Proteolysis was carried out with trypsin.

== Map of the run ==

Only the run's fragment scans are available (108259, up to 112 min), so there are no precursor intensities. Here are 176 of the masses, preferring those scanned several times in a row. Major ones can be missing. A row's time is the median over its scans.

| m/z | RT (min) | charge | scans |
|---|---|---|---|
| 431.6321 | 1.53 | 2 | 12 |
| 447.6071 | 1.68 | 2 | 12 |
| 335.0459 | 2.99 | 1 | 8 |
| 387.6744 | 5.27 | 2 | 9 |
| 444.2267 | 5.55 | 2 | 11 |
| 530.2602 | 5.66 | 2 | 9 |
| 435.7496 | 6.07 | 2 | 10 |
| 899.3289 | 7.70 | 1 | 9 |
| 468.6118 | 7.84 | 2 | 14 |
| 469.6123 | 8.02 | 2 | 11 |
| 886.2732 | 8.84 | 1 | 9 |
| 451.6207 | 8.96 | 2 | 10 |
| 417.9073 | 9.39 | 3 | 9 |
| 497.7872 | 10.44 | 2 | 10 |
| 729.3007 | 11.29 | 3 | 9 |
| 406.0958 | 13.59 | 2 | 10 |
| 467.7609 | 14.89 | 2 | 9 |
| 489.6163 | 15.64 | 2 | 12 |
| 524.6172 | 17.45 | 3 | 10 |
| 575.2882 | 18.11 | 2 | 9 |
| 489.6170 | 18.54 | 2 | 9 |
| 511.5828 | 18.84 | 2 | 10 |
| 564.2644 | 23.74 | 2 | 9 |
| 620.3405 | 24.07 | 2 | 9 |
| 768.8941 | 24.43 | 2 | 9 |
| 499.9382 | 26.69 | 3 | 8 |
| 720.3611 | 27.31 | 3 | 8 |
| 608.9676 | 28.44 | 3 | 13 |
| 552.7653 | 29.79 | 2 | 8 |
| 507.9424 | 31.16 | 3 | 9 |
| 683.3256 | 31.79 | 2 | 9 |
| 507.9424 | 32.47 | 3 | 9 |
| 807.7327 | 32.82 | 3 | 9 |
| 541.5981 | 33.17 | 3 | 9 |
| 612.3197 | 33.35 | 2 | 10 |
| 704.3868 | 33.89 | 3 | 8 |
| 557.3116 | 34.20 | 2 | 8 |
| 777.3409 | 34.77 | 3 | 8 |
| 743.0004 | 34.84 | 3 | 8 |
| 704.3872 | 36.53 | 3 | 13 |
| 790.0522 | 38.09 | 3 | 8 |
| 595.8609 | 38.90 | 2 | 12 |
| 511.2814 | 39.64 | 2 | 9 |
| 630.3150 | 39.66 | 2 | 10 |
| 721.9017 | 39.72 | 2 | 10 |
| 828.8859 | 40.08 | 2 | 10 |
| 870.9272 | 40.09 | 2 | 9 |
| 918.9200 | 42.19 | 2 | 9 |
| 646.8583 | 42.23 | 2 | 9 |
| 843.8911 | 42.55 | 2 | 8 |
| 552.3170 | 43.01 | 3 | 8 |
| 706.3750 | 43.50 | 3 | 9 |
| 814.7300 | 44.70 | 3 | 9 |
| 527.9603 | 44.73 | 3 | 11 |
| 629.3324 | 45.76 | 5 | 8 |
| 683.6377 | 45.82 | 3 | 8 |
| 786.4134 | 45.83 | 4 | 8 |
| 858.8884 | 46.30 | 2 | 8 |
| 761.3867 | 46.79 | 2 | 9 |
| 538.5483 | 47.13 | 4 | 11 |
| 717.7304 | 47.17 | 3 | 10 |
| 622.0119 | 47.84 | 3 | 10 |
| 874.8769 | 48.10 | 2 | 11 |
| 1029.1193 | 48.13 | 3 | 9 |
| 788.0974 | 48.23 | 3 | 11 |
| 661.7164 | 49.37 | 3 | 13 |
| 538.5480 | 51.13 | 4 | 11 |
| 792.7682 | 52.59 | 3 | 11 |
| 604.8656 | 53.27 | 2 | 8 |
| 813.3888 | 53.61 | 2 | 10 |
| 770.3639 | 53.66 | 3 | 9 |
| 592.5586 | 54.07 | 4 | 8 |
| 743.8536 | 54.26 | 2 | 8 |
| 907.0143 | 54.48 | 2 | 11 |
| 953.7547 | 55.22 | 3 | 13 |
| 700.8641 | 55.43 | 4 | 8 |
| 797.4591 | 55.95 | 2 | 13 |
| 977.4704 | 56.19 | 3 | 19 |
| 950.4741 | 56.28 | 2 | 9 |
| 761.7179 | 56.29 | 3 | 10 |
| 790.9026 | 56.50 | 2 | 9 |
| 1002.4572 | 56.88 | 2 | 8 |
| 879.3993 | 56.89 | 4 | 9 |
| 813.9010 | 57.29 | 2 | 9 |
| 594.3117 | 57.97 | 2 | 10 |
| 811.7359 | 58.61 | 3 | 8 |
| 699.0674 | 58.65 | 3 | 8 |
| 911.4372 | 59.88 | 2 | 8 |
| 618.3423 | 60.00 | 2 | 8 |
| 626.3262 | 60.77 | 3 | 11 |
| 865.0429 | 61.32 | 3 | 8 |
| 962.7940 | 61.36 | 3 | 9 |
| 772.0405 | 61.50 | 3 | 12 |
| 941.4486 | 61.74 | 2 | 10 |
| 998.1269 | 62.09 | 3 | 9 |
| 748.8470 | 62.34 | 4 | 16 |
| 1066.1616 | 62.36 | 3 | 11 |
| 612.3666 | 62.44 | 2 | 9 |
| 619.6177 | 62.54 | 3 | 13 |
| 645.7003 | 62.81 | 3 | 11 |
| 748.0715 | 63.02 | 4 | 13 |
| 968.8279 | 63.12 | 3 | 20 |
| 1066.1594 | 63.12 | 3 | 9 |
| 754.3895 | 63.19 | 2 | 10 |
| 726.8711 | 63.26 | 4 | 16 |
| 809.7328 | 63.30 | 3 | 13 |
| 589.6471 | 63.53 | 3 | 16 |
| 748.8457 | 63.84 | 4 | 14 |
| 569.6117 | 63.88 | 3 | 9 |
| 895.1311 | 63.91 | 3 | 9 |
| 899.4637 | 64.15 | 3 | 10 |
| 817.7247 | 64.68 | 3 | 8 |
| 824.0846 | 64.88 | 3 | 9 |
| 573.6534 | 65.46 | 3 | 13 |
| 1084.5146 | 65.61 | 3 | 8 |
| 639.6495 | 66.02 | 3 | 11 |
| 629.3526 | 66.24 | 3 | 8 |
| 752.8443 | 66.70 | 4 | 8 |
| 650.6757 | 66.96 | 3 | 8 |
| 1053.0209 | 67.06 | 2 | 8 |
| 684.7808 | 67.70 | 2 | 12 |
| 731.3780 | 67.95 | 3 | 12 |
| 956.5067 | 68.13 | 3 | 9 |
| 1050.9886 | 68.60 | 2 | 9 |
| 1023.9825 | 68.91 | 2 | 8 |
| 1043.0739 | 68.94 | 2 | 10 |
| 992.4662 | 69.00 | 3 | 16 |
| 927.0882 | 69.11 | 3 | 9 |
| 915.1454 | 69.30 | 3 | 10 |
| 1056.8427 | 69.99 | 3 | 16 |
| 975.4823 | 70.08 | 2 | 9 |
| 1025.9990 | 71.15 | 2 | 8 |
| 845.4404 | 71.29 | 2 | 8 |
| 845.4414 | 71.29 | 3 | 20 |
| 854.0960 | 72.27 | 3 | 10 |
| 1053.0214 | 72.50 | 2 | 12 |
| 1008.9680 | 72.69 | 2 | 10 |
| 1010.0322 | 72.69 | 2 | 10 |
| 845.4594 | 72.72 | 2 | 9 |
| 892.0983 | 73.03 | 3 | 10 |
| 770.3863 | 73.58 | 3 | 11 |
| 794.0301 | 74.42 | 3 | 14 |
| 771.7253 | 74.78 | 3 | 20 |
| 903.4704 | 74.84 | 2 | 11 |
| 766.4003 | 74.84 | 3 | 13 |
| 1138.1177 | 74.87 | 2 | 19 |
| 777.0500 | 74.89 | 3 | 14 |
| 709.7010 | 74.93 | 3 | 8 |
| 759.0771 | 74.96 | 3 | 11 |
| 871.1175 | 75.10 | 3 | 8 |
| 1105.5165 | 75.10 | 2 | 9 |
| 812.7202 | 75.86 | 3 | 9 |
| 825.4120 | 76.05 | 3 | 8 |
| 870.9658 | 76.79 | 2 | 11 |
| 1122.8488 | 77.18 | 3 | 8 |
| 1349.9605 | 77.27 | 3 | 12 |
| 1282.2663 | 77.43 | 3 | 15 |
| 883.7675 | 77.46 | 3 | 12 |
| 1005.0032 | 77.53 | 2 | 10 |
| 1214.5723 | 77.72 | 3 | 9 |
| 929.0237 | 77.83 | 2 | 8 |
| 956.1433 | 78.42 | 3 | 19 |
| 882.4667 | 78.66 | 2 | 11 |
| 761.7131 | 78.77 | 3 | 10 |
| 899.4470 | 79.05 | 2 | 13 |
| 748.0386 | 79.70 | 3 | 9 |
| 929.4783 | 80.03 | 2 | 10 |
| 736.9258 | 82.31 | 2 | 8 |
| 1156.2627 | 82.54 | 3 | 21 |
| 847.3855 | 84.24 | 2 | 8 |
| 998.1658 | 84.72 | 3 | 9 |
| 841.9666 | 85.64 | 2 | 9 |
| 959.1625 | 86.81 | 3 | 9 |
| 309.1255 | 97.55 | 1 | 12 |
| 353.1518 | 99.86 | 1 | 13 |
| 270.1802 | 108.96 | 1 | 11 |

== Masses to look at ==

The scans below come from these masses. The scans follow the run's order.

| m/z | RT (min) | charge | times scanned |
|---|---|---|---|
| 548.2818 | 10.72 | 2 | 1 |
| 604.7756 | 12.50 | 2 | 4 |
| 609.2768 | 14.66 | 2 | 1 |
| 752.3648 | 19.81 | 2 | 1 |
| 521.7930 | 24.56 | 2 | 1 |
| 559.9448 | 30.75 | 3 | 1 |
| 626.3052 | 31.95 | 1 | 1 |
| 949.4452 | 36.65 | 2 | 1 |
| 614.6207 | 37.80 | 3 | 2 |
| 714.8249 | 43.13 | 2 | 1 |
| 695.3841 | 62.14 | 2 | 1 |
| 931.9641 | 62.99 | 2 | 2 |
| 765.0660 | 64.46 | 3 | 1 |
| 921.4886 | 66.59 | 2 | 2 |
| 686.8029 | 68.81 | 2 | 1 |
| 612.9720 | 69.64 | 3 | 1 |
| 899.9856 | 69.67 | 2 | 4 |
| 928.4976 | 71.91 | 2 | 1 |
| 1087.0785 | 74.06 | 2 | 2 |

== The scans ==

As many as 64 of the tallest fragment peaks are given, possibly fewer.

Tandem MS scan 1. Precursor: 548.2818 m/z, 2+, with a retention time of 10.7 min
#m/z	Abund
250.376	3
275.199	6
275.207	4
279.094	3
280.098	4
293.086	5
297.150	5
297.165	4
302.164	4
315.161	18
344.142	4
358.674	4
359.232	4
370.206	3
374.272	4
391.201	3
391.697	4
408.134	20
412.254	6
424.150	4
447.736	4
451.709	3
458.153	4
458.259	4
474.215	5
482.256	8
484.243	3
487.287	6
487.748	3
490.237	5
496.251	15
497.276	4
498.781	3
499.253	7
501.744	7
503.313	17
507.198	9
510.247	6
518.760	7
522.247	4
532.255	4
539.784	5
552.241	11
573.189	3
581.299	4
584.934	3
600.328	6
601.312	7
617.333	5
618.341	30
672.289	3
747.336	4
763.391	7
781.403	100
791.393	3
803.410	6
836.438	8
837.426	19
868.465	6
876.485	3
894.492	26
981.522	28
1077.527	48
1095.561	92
Annotated peaks: y2 +KK = 275.21; y3 +V = 374.27; y4 +E = 503.31; y5 +D = 618.34; y6 +Y = 781.40; y6^2 = 391.20; y7 +L = 894.49; y8 +S = 981.52; b3 +NSL = 315.16; y5-H2O = 600.33; y5-NH3 = 601.31; y6-H2O = 763.39; y7-H2O = 876.49; y8-H2O^2 = 482.26; b3-H2O = 297.15; parent-NH3^2 = 539.78; parent = 1095.56; internal YD = 279.09; internal DEV = 344.14; internal YDE = 408.13
Shortlist:
* NSLYDEVKK	near certain, 99%

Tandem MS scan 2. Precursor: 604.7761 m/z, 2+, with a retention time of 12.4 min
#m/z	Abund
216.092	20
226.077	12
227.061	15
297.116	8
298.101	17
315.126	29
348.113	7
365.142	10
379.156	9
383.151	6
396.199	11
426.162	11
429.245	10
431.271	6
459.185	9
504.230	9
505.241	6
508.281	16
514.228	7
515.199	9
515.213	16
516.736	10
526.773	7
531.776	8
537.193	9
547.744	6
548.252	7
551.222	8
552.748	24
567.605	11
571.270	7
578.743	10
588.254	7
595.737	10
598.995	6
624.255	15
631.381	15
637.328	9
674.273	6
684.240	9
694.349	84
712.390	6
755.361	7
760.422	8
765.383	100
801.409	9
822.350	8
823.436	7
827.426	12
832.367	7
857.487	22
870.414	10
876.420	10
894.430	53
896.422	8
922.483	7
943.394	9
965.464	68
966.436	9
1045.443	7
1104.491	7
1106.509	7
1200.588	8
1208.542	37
Annotated peaks: y4 = 508.28; y5 +E = 637.33; y6 +G = 694.35; y7 +A = 765.38; y8 +E = 894.43; y9 +A = 965.46; b3 +NEA = 315.13; b5 +EA = 515.21; y8-H2O = 876.42; b3-H2O = 297.12; b3-NH3 = 298.10; b4-H2O = 426.16; b7-NH3 = 684.24; parent = 1208.54
Shortlist:
* NEAEAGEIYGR	near certain, 99%

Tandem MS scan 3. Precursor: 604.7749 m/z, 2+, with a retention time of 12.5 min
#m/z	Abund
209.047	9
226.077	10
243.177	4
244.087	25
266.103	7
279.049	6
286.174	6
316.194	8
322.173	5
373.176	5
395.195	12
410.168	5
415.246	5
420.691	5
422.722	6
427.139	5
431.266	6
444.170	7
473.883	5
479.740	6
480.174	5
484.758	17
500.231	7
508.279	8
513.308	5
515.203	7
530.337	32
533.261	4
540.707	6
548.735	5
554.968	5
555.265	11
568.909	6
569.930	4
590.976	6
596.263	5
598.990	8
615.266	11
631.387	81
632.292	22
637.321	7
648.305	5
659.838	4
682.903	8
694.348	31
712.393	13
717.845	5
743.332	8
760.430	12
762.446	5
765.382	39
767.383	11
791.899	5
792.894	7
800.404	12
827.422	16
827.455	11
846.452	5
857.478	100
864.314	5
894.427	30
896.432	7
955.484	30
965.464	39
The same precursor as scan 2 and at about the same time. Recurring here: scan 2's b5, y4, y5, y6, y7, y8 and y9.
Annotated peaks: y3 +YGR = 395.20; y4 +I = 508.28; y5 +E = 637.32; y6 +G = 694.35; y7 +A = 765.38; y8 +E = 894.43; y9 +A = 965.46; b2 +NE = 244.09; b4 +AE = 444.17; b5 +A = 515.20; b2-H2O = 226.08; b4-NH3 = 427.14; parent-NH3^2 = 596.26
Shortlist:
* NEAEAGEIYGR	near certain, 99%
Likely co-fragmented peptide: LVLRDDDQPETVQKR/3 at m/z 604.65, with y3 = 431.27; y4 = 530.34; y5 = 631.39; b6 = 712.39; y6 = 760.43; b7 = 827.42; y7 = 857.48

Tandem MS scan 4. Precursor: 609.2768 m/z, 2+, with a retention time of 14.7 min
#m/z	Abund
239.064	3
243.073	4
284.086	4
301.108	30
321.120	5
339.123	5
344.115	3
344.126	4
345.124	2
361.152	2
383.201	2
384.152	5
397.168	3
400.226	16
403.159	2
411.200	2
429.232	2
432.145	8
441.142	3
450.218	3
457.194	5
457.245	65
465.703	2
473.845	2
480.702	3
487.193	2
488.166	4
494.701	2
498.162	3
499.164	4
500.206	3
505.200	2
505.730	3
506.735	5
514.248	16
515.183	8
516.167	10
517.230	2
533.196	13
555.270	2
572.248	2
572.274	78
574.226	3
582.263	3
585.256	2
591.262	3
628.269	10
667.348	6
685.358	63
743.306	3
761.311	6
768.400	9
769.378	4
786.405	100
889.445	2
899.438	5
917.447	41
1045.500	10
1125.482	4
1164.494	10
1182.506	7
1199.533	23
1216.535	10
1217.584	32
Annotated peaks: y3 +PQR = 400.23; y4 +G = 457.25; y5 +D = 572.27; y6 +L = 685.36; y7 +T = 786.41; y8 +M = 917.45; y9 +Q = 1045.50; b3 +GDQ = 301.11; b4 +M = 432.15; b5 +T = 533.20; b7 +LD = 761.31; y3-NH3 = 383.20; y6-H2O = 667.35; y7-H2O = 768.40; y7-NH3 = 769.38; y8-H2O = 899.44; y8-H2O^2 = 450.22; y9-H2O^2 = 514.25; y10-NH3^2 = 572.25; b3-NH3 = 284.09; b5-H2O = 515.18; b5-NH3 = 516.17; b6-H2O = 628.27; b7-H2O = 743.31; a5 = 505.20; internal QMT = 361.15
Shortlist:
* GDQMTLDGPQR	near certain, 99%

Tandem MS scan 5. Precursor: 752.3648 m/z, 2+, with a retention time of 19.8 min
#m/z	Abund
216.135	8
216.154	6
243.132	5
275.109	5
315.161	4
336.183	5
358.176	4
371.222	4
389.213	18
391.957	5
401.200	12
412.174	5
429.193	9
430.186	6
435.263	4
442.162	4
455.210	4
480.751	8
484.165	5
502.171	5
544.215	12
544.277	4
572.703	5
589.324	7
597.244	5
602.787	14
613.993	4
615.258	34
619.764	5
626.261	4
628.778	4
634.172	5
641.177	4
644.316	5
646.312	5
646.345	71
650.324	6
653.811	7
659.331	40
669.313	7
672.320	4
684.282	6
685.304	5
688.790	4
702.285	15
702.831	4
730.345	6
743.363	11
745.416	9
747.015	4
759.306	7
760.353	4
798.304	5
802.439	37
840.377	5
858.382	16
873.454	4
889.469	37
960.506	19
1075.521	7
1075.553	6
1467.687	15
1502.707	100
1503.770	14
Annotated peaks: y4 = 389.21; y6 +TV = 589.32; y7 +G = 646.35; y8 +V = 745.42; y9 +G = 802.44; y10 +S = 889.47; y11 +A = 960.51; y11^2 = 480.75; y12 +D = 1075.55; y13^2 +E = 602.79; y14^2 +I = 659.33; b4 = 429.19; b5 +D = 544.22; b6 +A = 615.26; b7 +S = 702.29; b8 +G = 759.31; b9 +V = 858.38; y3-NH3 = 315.16; y14-H2O^2 = 650.32; b6-H2O = 597.24; b7-H2O = 684.28; b9-H2O = 840.38; a4 = 401.20; parent-H2O^2 = 743.36; internal EI = 243.13
Shortlist:
* GEIEDASGVGTVGNAK	near certain, 99%

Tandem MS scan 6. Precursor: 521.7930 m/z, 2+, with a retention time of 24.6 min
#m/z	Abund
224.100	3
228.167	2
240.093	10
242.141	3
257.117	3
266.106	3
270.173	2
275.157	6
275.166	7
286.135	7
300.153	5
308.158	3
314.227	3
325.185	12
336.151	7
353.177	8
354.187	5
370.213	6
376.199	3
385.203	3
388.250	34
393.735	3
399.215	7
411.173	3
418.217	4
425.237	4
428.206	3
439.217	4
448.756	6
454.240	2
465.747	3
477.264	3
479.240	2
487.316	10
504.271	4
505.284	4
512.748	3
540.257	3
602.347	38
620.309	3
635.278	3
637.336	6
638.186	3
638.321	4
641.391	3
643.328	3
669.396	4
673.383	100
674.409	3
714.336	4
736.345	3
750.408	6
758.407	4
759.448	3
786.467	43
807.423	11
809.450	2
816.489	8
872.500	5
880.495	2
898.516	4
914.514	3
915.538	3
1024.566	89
Annotated peaks: y3 +GAK = 275.17; y4 +I = 388.25; y5 +V = 487.32; y6 +D = 602.35; y7 +A = 673.38; y8 +I = 786.47; y8^2 = 393.74; y9 +Q = 914.51; b2 +QQ = 257.12; b3 +I = 370.21; y9-H2O^2 = 448.76; b2-NH3 = 240.09; b3-NH3 = 353.18; b6-H2O = 637.34; b6-NH3 = 638.32; b7-H2O = 750.41; b8-H2O = 807.42; internal ADV = 286.14; internal IAD = 300.15; internal DVIG = 385.20; internal QIAD = 428.21
Shortlist:
* QQIADVIGAK	near certain, 99%

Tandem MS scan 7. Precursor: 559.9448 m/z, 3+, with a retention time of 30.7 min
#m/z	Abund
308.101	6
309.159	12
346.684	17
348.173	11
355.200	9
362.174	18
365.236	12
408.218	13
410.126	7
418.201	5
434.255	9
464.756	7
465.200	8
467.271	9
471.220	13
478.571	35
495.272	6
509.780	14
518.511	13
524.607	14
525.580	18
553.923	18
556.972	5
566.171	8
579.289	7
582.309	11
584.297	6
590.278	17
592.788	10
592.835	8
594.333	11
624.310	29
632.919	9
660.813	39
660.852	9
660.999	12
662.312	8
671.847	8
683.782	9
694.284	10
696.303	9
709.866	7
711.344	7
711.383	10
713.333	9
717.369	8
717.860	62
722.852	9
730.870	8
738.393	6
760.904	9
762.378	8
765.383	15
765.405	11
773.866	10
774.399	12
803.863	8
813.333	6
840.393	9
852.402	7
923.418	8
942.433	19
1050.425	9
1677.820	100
Annotated peaks: y4 = 582.31; y5 +E = 711.34; y6 +E = 840.39; y7^2 +T = 471.22; y10^2 +HEI = 660.81; y11^2 +I = 717.37; y11^3 = 478.57; b4 = 495.27; b5 +E = 624.31; y7-H2O = 923.42; y12-NH3^2 = 765.38; parent = 1677.82
Shortlist:
* MIIHEITEEC[Carbamidomethyl]FKK	near certain, 99%

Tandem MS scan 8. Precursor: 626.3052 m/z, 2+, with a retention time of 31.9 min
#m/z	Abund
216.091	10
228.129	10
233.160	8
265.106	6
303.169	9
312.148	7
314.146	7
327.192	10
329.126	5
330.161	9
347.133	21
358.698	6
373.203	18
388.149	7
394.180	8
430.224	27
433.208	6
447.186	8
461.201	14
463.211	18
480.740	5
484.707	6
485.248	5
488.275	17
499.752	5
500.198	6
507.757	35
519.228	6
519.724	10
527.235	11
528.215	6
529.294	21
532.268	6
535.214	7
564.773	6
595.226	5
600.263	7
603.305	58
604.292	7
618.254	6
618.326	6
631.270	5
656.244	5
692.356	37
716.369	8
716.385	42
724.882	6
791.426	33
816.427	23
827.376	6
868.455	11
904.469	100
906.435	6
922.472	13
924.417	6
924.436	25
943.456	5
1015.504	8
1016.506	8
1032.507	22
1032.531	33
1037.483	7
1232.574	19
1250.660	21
Annotated peaks: y3 +PEK = 373.20; y4 +G = 430.22; y5 +V = 529.29; y6 +Y = 692.36; y7 +V = 791.43; y8 +M = 922.47; b3 +ISE = 330.16; b4 +M = 461.20; y8-H2O = 904.47; b3-H2O = 312.15; a4 = 433.21; internal SEMV = 447.19
Shortlist:
* ISEMVYVGPEK	very likely, 90%

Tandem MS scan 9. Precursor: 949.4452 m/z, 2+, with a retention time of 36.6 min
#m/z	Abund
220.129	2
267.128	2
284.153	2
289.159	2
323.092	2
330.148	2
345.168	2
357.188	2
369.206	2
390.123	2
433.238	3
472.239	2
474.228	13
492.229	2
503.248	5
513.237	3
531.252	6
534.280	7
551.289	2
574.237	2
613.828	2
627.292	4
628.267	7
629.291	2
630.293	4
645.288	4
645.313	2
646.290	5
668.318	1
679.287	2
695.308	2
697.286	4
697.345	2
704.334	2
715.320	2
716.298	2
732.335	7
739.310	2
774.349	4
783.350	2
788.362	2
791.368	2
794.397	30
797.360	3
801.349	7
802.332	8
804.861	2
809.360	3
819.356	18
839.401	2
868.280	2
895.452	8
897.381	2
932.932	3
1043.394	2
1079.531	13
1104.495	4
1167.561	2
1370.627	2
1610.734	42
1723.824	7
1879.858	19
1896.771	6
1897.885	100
Annotated peaks: y4 = 433.24; y5 +T = 534.28; y6 +Y = 697.35; y7 +P = 794.40; y8 +T = 895.45; y10 +PS = 1079.53; y12^2 +SS = 627.29; y15 +WGN = 1610.73; y16 +I = 1723.82; b4 = 474.23; b5 +G = 531.25; b6 +N = 645.29; b7 +S = 732.34; b8 +S = 819.36; b11 +PST = 1104.50; y14-NH3^2 = 704.33; y15-NH3^2 = 797.36; b5-H2O = 513.24; b6-NH3 = 628.27; b8-H2O = 801.35; b8-NH3 = 802.33; a8 = 791.37; parent = 1897.89; internal IWG = 357.19
Shortlist:
* SSIWGNSSPSTPYTTNAK	near certain, 99%

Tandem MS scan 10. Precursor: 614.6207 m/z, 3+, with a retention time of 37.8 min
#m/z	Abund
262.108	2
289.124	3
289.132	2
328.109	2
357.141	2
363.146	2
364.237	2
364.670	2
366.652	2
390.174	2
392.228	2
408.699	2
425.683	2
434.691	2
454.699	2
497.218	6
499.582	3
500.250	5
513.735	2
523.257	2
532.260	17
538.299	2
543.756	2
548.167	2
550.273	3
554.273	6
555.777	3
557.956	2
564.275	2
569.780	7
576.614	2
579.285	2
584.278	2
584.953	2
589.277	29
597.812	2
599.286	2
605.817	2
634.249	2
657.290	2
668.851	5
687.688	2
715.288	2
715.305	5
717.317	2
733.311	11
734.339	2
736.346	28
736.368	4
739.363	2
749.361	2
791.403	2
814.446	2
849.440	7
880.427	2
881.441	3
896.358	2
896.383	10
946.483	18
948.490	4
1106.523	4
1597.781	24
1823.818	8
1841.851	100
Annotated peaks: y4 = 532.26; y5 +G = 589.28; y6 +F = 736.35; y7 +L = 849.44; y8 +P = 946.48; y11^2 +KVY = 668.85; y12^3 +C[Carbamidomethyl] = 499.58; y13 +T = 1597.78; b5 = 634.25; b6 +V = 733.31; b7 +Y = 896.38; b8^2 +P = 497.22; b9 +L = 1106.52; b3-H2O = 328.11; b6-H2O = 715.31; parent = 1841.85; internal C[Carbamidomethyl]K = 289.13
Shortlist:
* DETC[Carbamidomethyl]KVYPLFGHYGR	near certain, 99%

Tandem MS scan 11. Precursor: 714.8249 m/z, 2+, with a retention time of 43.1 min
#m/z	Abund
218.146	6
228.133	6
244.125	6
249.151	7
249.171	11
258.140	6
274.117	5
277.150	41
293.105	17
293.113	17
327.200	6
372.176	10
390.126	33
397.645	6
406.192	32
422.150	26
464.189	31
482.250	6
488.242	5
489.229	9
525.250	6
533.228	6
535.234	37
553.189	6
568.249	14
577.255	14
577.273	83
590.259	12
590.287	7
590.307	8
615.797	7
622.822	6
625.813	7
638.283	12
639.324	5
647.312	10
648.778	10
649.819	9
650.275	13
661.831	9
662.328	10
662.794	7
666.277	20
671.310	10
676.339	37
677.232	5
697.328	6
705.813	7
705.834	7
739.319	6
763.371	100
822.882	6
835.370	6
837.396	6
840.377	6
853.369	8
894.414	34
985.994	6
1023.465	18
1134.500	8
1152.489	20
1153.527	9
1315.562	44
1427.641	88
Annotated peaks: y3 +C[Carbamidomethyl]ER = 464.19; y4 +L = 577.27; y5 +V = 676.34; y6 +S = 763.37; y7 +M = 894.41; y8 +E = 1023.47; y9 +E = 1152.49; y10 +Y = 1315.56; b2 +IY = 277.15; b3 +E = 406.19; b4 +E = 535.23; b5 +M = 666.28; y9-H2O = 1134.50; y9-NH3^2 = 568.25; a5 = 638.28; parent-H2O^2 = 705.81; internal YE = 293.11; internal YEE = 422.15; internal YEEM = 553.19
Shortlist:
* IYEEMSVLC[Carbamidomethyl]ER	near certain, 99%

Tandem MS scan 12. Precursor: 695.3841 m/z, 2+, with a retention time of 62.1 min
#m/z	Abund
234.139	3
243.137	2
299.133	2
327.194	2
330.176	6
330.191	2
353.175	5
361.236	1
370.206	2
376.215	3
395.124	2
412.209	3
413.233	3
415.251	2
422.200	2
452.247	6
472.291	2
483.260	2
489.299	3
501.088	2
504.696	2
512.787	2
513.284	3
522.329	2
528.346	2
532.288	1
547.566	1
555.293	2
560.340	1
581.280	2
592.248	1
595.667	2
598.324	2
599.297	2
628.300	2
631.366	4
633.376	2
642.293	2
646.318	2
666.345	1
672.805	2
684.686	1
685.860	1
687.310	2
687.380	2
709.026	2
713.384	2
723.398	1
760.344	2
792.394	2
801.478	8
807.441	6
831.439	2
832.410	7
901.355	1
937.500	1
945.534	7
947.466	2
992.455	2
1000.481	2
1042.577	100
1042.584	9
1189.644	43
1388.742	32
Annotated peaks: y4 = 376.22; y5 +L = 489.30; y6 +A = 560.34; y7 +A = 631.37; y9 +GI = 801.48; y11 +GS = 945.53; y12 +P = 1042.58; y13 +F = 1189.64; b7 = 646.32; y12-H2O^2 = 512.79; y12-NH3^2 = 513.28; b3-H2O = 330.18; b7-H2O = 628.30; internal PGSG = 299.13
Shortlist:
* ISFPGSGIAALAASK	near certain, 99%

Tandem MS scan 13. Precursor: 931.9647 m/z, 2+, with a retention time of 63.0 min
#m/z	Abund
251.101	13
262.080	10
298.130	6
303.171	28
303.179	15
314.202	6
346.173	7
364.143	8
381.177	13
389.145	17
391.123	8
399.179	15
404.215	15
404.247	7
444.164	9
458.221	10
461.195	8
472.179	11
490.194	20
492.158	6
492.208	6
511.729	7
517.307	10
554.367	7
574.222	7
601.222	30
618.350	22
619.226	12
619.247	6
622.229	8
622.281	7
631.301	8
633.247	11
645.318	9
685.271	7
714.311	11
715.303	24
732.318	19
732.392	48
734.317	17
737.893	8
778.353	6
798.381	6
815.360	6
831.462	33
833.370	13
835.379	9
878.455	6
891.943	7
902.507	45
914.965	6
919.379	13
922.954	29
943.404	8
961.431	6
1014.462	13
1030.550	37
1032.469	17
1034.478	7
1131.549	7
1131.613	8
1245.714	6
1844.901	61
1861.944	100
Annotated peaks: y2 +QR = 303.18; y4 +LT = 517.31; y5 +T = 618.35; y6 +N = 732.39; y7 +V = 831.46; y8 +A = 902.51; y9 +Q = 1030.55; y10 +T = 1131.61; y13^2 +TEL = 737.89; b3 +EVC[Carbamidomethyl] = 389.15; b4 +T = 490.19; b5 +E = 619.25; b6 +L = 732.32; b7 +T = 833.37; b8 +Q = 961.43; b9 +A = 1032.47; b10 +V = 1131.55; b4-H2O = 472.18; b5-H2O = 601.22; b6-H2O = 714.31; b7-H2O = 815.36; b8-H2O = 943.40; b9-H2O = 1014.46; parent-H2O^2 = 922.95
Shortlist:
* EVC[Carbamidomethyl]TELTQAVNTLTQR	near certain, 99%

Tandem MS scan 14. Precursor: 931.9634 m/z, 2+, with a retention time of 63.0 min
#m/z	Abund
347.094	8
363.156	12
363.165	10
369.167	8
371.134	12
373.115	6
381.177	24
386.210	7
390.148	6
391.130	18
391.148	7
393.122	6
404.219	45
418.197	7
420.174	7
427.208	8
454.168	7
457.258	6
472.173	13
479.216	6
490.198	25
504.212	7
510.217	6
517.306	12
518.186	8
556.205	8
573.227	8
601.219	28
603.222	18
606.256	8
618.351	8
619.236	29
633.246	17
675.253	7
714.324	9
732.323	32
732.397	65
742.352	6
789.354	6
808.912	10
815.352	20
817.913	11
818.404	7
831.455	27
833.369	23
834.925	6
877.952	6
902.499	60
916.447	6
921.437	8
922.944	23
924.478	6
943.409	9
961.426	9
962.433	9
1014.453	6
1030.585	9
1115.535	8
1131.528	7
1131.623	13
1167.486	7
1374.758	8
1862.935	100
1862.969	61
The same precursor as scan 13 and at about the same time. The peaks in common include that scan's b8, b10, y4, y5, y6, y7, y8 and y10.
Annotated peaks: y3 +TQR = 404.22; y4 +L = 517.31; y5 +T = 618.35; y6 +N = 732.40; y7 +V = 831.46; y8 +A = 902.50; y10 +TQ = 1131.62; y14^2 = 817.91; b4 = 490.20; b5 +E = 619.24; b6 +L = 732.32; b7 +T = 833.37; b8 +Q = 961.43; b10 +AV = 1131.53; y3-H2O = 386.21; y14-H2O^2 = 808.91; b3-H2O = 371.13; b5-H2O = 601.22; b6-H2O = 714.32; b7-H2O = 815.35; b8-H2O = 943.41; b9-H2O = 1014.45; parent-H2O^2 = 922.94; internal C[Carbamidomethyl]TEL = 504.21; b8 isotope = 962.43
Shortlist:
* EVC[Carbamidomethyl]TELTQAVNTLTQR	near certain, 99%

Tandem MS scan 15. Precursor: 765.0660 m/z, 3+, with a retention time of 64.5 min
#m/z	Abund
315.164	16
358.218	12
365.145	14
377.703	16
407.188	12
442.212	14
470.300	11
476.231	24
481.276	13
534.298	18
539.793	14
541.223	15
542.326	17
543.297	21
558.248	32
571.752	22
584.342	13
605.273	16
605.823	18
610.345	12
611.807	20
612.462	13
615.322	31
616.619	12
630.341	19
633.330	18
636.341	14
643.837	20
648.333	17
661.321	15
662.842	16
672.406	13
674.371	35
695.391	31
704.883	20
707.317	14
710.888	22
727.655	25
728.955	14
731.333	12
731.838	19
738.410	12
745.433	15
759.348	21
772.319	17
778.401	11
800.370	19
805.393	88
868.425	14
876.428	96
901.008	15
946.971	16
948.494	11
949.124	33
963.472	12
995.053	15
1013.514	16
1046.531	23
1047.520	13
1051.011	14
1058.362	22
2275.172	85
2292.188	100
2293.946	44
Annotated peaks: y4 = 476.23; y5 +E = 605.27; y7 +SI = 805.39; y8 +A = 876.43; y10 +GI = 1046.53; b4 = 470.30; b5 +N = 584.34; b10-NH3^2 = 534.30; b11-H2O^2 = 615.32; b12-H2O^2 = 643.84; internal INS = 315.16; internal NSY = 365.15
Shortlist:
* IDKINSVLNSYGIASIEEAEK	very likely, 90%

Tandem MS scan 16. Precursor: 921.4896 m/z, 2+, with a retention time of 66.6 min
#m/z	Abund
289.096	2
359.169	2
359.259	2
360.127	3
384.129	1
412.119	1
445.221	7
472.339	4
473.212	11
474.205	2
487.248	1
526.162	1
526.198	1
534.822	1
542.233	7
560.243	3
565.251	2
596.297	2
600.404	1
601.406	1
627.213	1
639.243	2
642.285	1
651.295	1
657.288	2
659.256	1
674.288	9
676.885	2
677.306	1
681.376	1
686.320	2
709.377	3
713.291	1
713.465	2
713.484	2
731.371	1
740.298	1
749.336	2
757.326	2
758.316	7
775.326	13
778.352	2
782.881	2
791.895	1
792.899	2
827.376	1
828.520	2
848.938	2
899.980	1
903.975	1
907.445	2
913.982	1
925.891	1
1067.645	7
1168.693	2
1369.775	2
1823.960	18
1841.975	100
Annotated peaks: y3 +VIK = 359.26; y4 +I = 472.34; y6 +GA = 600.40; y7 +L = 713.48; y8 +D = 828.52; y11 +PAA = 1067.65; y12 +T = 1168.69; y14 +SN = 1369.78; b3 +[Carbamyl]-MGG = 289.10; b4 +A = 360.13; b5 +L = 473.21; b6 +S = 560.24; b7 +N = 674.29; b8 +T = 775.33; y14-NH3^2 = 676.89; b6-H2O = 542.23; b8-H2O = 757.33; b8-NH3 = 758.32; a5 = 445.22; parent = 1841.98
Shortlist:
* [Carbamyl]-MGGALSNTPAADLGAIVIK	likely, 80%
* anything else	long shot, 20%

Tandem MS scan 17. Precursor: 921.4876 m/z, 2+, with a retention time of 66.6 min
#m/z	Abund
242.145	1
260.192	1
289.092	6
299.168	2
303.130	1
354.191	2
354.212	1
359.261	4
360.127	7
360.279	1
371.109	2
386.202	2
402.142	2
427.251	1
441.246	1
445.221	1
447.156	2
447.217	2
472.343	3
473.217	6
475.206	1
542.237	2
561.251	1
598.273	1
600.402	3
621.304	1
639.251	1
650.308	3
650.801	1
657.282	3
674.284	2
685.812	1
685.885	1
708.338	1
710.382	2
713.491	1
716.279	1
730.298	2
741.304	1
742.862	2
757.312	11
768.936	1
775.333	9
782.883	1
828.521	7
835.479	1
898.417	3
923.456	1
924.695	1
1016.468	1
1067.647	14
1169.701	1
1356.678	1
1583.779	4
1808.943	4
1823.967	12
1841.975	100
Annotated peaks: y2 +IK = 260.19; y3 +V = 359.26; y4 +I = 472.34; y6 +GA = 600.40; y7 +L = 713.49; y8 +D = 828.52; y11 +PAA = 1067.65; b3 +[Carbamyl]-MGG = 289.09; b4 +A = 360.13; b5 +L = 473.22; b7 +SN = 674.28; b8 +T = 775.33; y16-NH3^2 = 768.94; b6-H2O = 542.24; b8-H2O = 757.31; a5 = 445.22; internal GGAL = 299.17; internal ALSN = 386.20
Shortlist:
* [Carbamyl]-MGGALSNTPAADLGAIVIK	very likely, 85%
* anything else	long shot, 15%

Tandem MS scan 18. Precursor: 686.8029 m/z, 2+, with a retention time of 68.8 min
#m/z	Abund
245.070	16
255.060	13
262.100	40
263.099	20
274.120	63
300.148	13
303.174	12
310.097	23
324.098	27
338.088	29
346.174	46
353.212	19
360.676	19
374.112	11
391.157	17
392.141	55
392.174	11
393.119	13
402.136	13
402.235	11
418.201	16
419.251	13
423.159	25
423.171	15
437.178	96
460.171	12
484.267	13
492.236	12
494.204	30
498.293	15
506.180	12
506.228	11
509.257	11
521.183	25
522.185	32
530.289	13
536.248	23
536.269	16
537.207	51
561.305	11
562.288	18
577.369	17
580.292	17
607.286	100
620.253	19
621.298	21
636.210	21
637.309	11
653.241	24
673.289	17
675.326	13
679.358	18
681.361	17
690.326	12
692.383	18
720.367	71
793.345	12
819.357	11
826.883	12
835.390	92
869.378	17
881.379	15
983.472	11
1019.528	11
Annotated peaks: y2 +NE = 262.10; y5 +DFE = 653.24; b2 +LC[Carbamidomethyl] = 274.12; b3 +Y = 437.18; b4 +V = 536.25; b5 +A = 607.29; b6 +L = 720.37; b7 +D = 835.39; y2-NH3 = 245.07; y3-NH3 = 374.11; y4-NH3 = 521.18; y5-NH3 = 636.21; y7-H2O = 819.36; internal FEN = 391.16; internal DFE = 392.14; internal C[Carbamidomethyl]YVA = 494.20; internal DFEN = 506.18
Shortlist:
* LC[Carbamidomethyl]YVALDFENE	near certain, 99%

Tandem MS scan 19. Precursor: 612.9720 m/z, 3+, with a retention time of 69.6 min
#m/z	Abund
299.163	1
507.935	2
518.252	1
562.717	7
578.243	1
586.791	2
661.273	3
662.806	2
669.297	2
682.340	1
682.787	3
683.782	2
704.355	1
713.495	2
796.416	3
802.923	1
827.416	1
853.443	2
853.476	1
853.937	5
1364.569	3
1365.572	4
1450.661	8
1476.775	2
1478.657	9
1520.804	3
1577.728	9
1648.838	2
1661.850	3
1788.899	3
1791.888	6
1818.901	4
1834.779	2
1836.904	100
Annotated peaks: y7 = 713.50; y14^2 = 704.36; y15 +L = 1520.80; y16^2 +A = 796.42; y17 +G = 1648.84; y18^2 +G = 853.44; b15 = 1365.57; b16 +I = 1478.66; b17 +V = 1577.73; a16 = 1450.66; parent = 1836.90
Shortlist:
* MGGALSNTPAADLGAIVIK and a calcium ion in place of two protons (+37.947 Da), position not fixed by the fragments	very likely, 90%

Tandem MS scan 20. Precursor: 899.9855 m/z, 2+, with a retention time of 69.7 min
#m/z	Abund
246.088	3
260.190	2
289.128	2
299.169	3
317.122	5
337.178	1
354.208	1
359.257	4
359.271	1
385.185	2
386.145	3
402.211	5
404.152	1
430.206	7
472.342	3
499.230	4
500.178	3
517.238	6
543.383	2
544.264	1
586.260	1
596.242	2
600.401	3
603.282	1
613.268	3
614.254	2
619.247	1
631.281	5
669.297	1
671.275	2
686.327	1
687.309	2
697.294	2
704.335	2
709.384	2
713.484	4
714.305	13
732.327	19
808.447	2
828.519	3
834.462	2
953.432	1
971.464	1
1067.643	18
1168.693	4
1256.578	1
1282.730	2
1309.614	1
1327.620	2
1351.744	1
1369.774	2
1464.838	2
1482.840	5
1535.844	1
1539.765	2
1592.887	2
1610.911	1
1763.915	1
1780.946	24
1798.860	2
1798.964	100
Against scan 19, the neutral mass is about 37.94 Da lighter. The peaks in common include scan 19's y7. Moved by the same mass, divided by the ion's charge: scan 19's b15 to 1327.62, b17 to 1539.77, y15 to 1482.84, y17 to 1610.91, y18^2 to 834.46.
Annotated peaks: y2 +IK = 260.19; y3 +V = 359.27; y4 +I = 472.34; y5 +A = 543.38; y6 +G = 600.40; y7 +L = 713.48; y8 +D = 828.52; y11 +PAA = 1067.64; y12 +T = 1168.69; y13 +N = 1282.73; y14 +S = 1369.77; y15 +L = 1482.84; y17 +GA = 1610.91; y18^2 +G = 834.46; b3 +MGG = 246.09; b4 +A = 317.12; b5 +L = 430.21; b6 +S = 517.24; b7 +N = 631.28; b8 +T = 732.33; b11 +PAA = 971.46; b14 +DLG = 1256.58; b15 +A = 1327.62; b17 +IV = 1539.77; y14-H2O = 1351.74; y15-H2O = 1464.84; y16-H2O = 1535.84; y17-H2O = 1592.89; b6-H2O = 499.23; b7-H2O = 613.27; b7-NH3 = 614.25; b8-H2O = 714.31; b11-H2O = 953.43; b15-H2O = 1309.61; a4 = 289.13; a5 = 402.21; a7 = 603.28; a8 = 704.34; parent = 1798.96; internal GGAL = 299.17
Shortlist:
* MGGALSNTPAADLGAIVIK	near certain, 99%

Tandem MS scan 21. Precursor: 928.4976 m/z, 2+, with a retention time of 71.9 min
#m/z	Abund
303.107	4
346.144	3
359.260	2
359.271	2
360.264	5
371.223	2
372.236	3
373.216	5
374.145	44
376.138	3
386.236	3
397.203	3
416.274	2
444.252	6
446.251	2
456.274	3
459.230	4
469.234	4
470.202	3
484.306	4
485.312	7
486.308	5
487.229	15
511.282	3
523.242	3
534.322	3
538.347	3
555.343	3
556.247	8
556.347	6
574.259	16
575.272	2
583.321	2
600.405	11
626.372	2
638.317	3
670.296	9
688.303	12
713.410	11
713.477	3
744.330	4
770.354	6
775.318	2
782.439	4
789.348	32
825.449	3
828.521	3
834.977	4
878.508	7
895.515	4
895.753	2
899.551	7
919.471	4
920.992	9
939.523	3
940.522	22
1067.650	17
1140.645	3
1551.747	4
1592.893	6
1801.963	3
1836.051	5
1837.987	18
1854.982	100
Compared with scan 20, this peptide measures about 57.02 Da heavier. Shared peaks include scan 20's y6, y7, y8 and y11. Shifted by that mass: that scan's b3 to 303.11, b4 to 374.15, b5 to 487.23, b6 to 574.26, b7 to 688.30.
Annotated peaks: y3 +VIK = 359.26; y6 +GAI = 600.41; y7 +L = 713.48; y8 +D = 828.52; y9 +A = 899.55; y11 +PA = 1067.65; y11^2 = 534.32; b3 +[Carbamidomethyl]-MGG = 303.11; b4 +A = 374.15; b5 +L = 487.23; b6 +S = 574.26; b7 +N = 688.30; b8 +T = 789.35; y17-H2O = 1592.89; y18-H2O^2 = 825.45; b6-H2O = 556.25; b7-H2O = 670.30; parent-H2O^2 = 919.47
Shortlist:
* [Carbamidomethyl]-MGGALSNTPAADLGAIVIK	likely, 75%
* anything else	long shot, 25%

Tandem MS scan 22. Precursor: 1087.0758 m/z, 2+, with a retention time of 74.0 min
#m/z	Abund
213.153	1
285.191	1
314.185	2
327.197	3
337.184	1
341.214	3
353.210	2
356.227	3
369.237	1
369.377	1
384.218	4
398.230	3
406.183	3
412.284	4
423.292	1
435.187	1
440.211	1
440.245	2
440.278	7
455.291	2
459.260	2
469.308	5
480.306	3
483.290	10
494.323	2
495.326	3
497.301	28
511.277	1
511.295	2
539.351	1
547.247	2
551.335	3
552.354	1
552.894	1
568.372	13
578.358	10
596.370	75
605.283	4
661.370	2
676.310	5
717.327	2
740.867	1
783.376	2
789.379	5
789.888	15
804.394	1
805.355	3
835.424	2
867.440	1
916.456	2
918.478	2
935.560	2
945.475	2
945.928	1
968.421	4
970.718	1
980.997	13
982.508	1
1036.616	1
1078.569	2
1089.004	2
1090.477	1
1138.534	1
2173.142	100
Annotated peaks: y3 +AC[Carbamidomethyl]R = 406.18; y5 +AQ = 605.28; y6 +A = 676.31; y7 +E = 805.36; y8 +Y = 968.42; y10 +AV = 1138.53; y13^2 +QLT = 740.87; y14^2 +P = 789.38; y16^2 +GV = 867.44; y18^2 +GV = 945.48; y19^2 +A = 981.00; b4 = 341.21; b5 +V = 440.28; b6 +G = 497.30; b7 +V = 596.37; b7-H2O = 578.36; a6 = 469.31; parent-NH3^2 = 1078.57; internal YEAA = 435.19; internal PQLT = 440.25
Shortlist:
* IVAGVGVPQLTAVYEAAQAC[Carbamidomethyl]R	near certain, 99%

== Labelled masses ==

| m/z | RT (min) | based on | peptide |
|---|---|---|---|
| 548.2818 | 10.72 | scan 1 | NSLYDEVKK |
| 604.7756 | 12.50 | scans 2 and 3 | NEAEAGEIYGR |
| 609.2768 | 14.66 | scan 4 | GDQMTLDGPQR |
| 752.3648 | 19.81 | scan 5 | GEIEDASGVGTVGNAK |
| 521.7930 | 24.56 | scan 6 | QQIADVIGAK |
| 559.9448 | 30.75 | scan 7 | MIIHEITEEC[Carbamidomethyl]FKK |
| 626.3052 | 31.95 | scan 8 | ISEMVYVGPEK |
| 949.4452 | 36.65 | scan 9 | SSIWGNSSPSTPYTTNAK |
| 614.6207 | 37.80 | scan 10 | DETC[Carbamidomethyl]KVYPLFGHYGR |
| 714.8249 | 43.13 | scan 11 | IYEEMSVLC[Carbamidomethyl]ER |
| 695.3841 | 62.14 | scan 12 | ISFPGSGIAALAASK |
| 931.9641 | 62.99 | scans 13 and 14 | EVC[Carbamidomethyl]TELTQAVNTLTQR |
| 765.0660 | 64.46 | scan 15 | IDKINSVLNSYGIASIEEAEK |
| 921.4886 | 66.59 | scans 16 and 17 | [Carbamyl]-MGGALSNTPAADLGAIVIK |
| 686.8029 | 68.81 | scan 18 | LC[Carbamidomethyl]YVALDFENE |
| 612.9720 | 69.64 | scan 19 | MGGALSNTPAADLGAIVIK plus a calcium ion in place of two protons (+37.947 Da), site not determined |
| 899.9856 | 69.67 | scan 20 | MGGALSNTPAADLGAIVIK |
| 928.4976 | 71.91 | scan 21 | [Carbamidomethyl]-MGGALSNTPAADLGAIVIK (uncertain) |
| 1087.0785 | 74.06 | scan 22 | IVAGVGVPQLTAVYEAAQAC[Carbamidomethyl]R |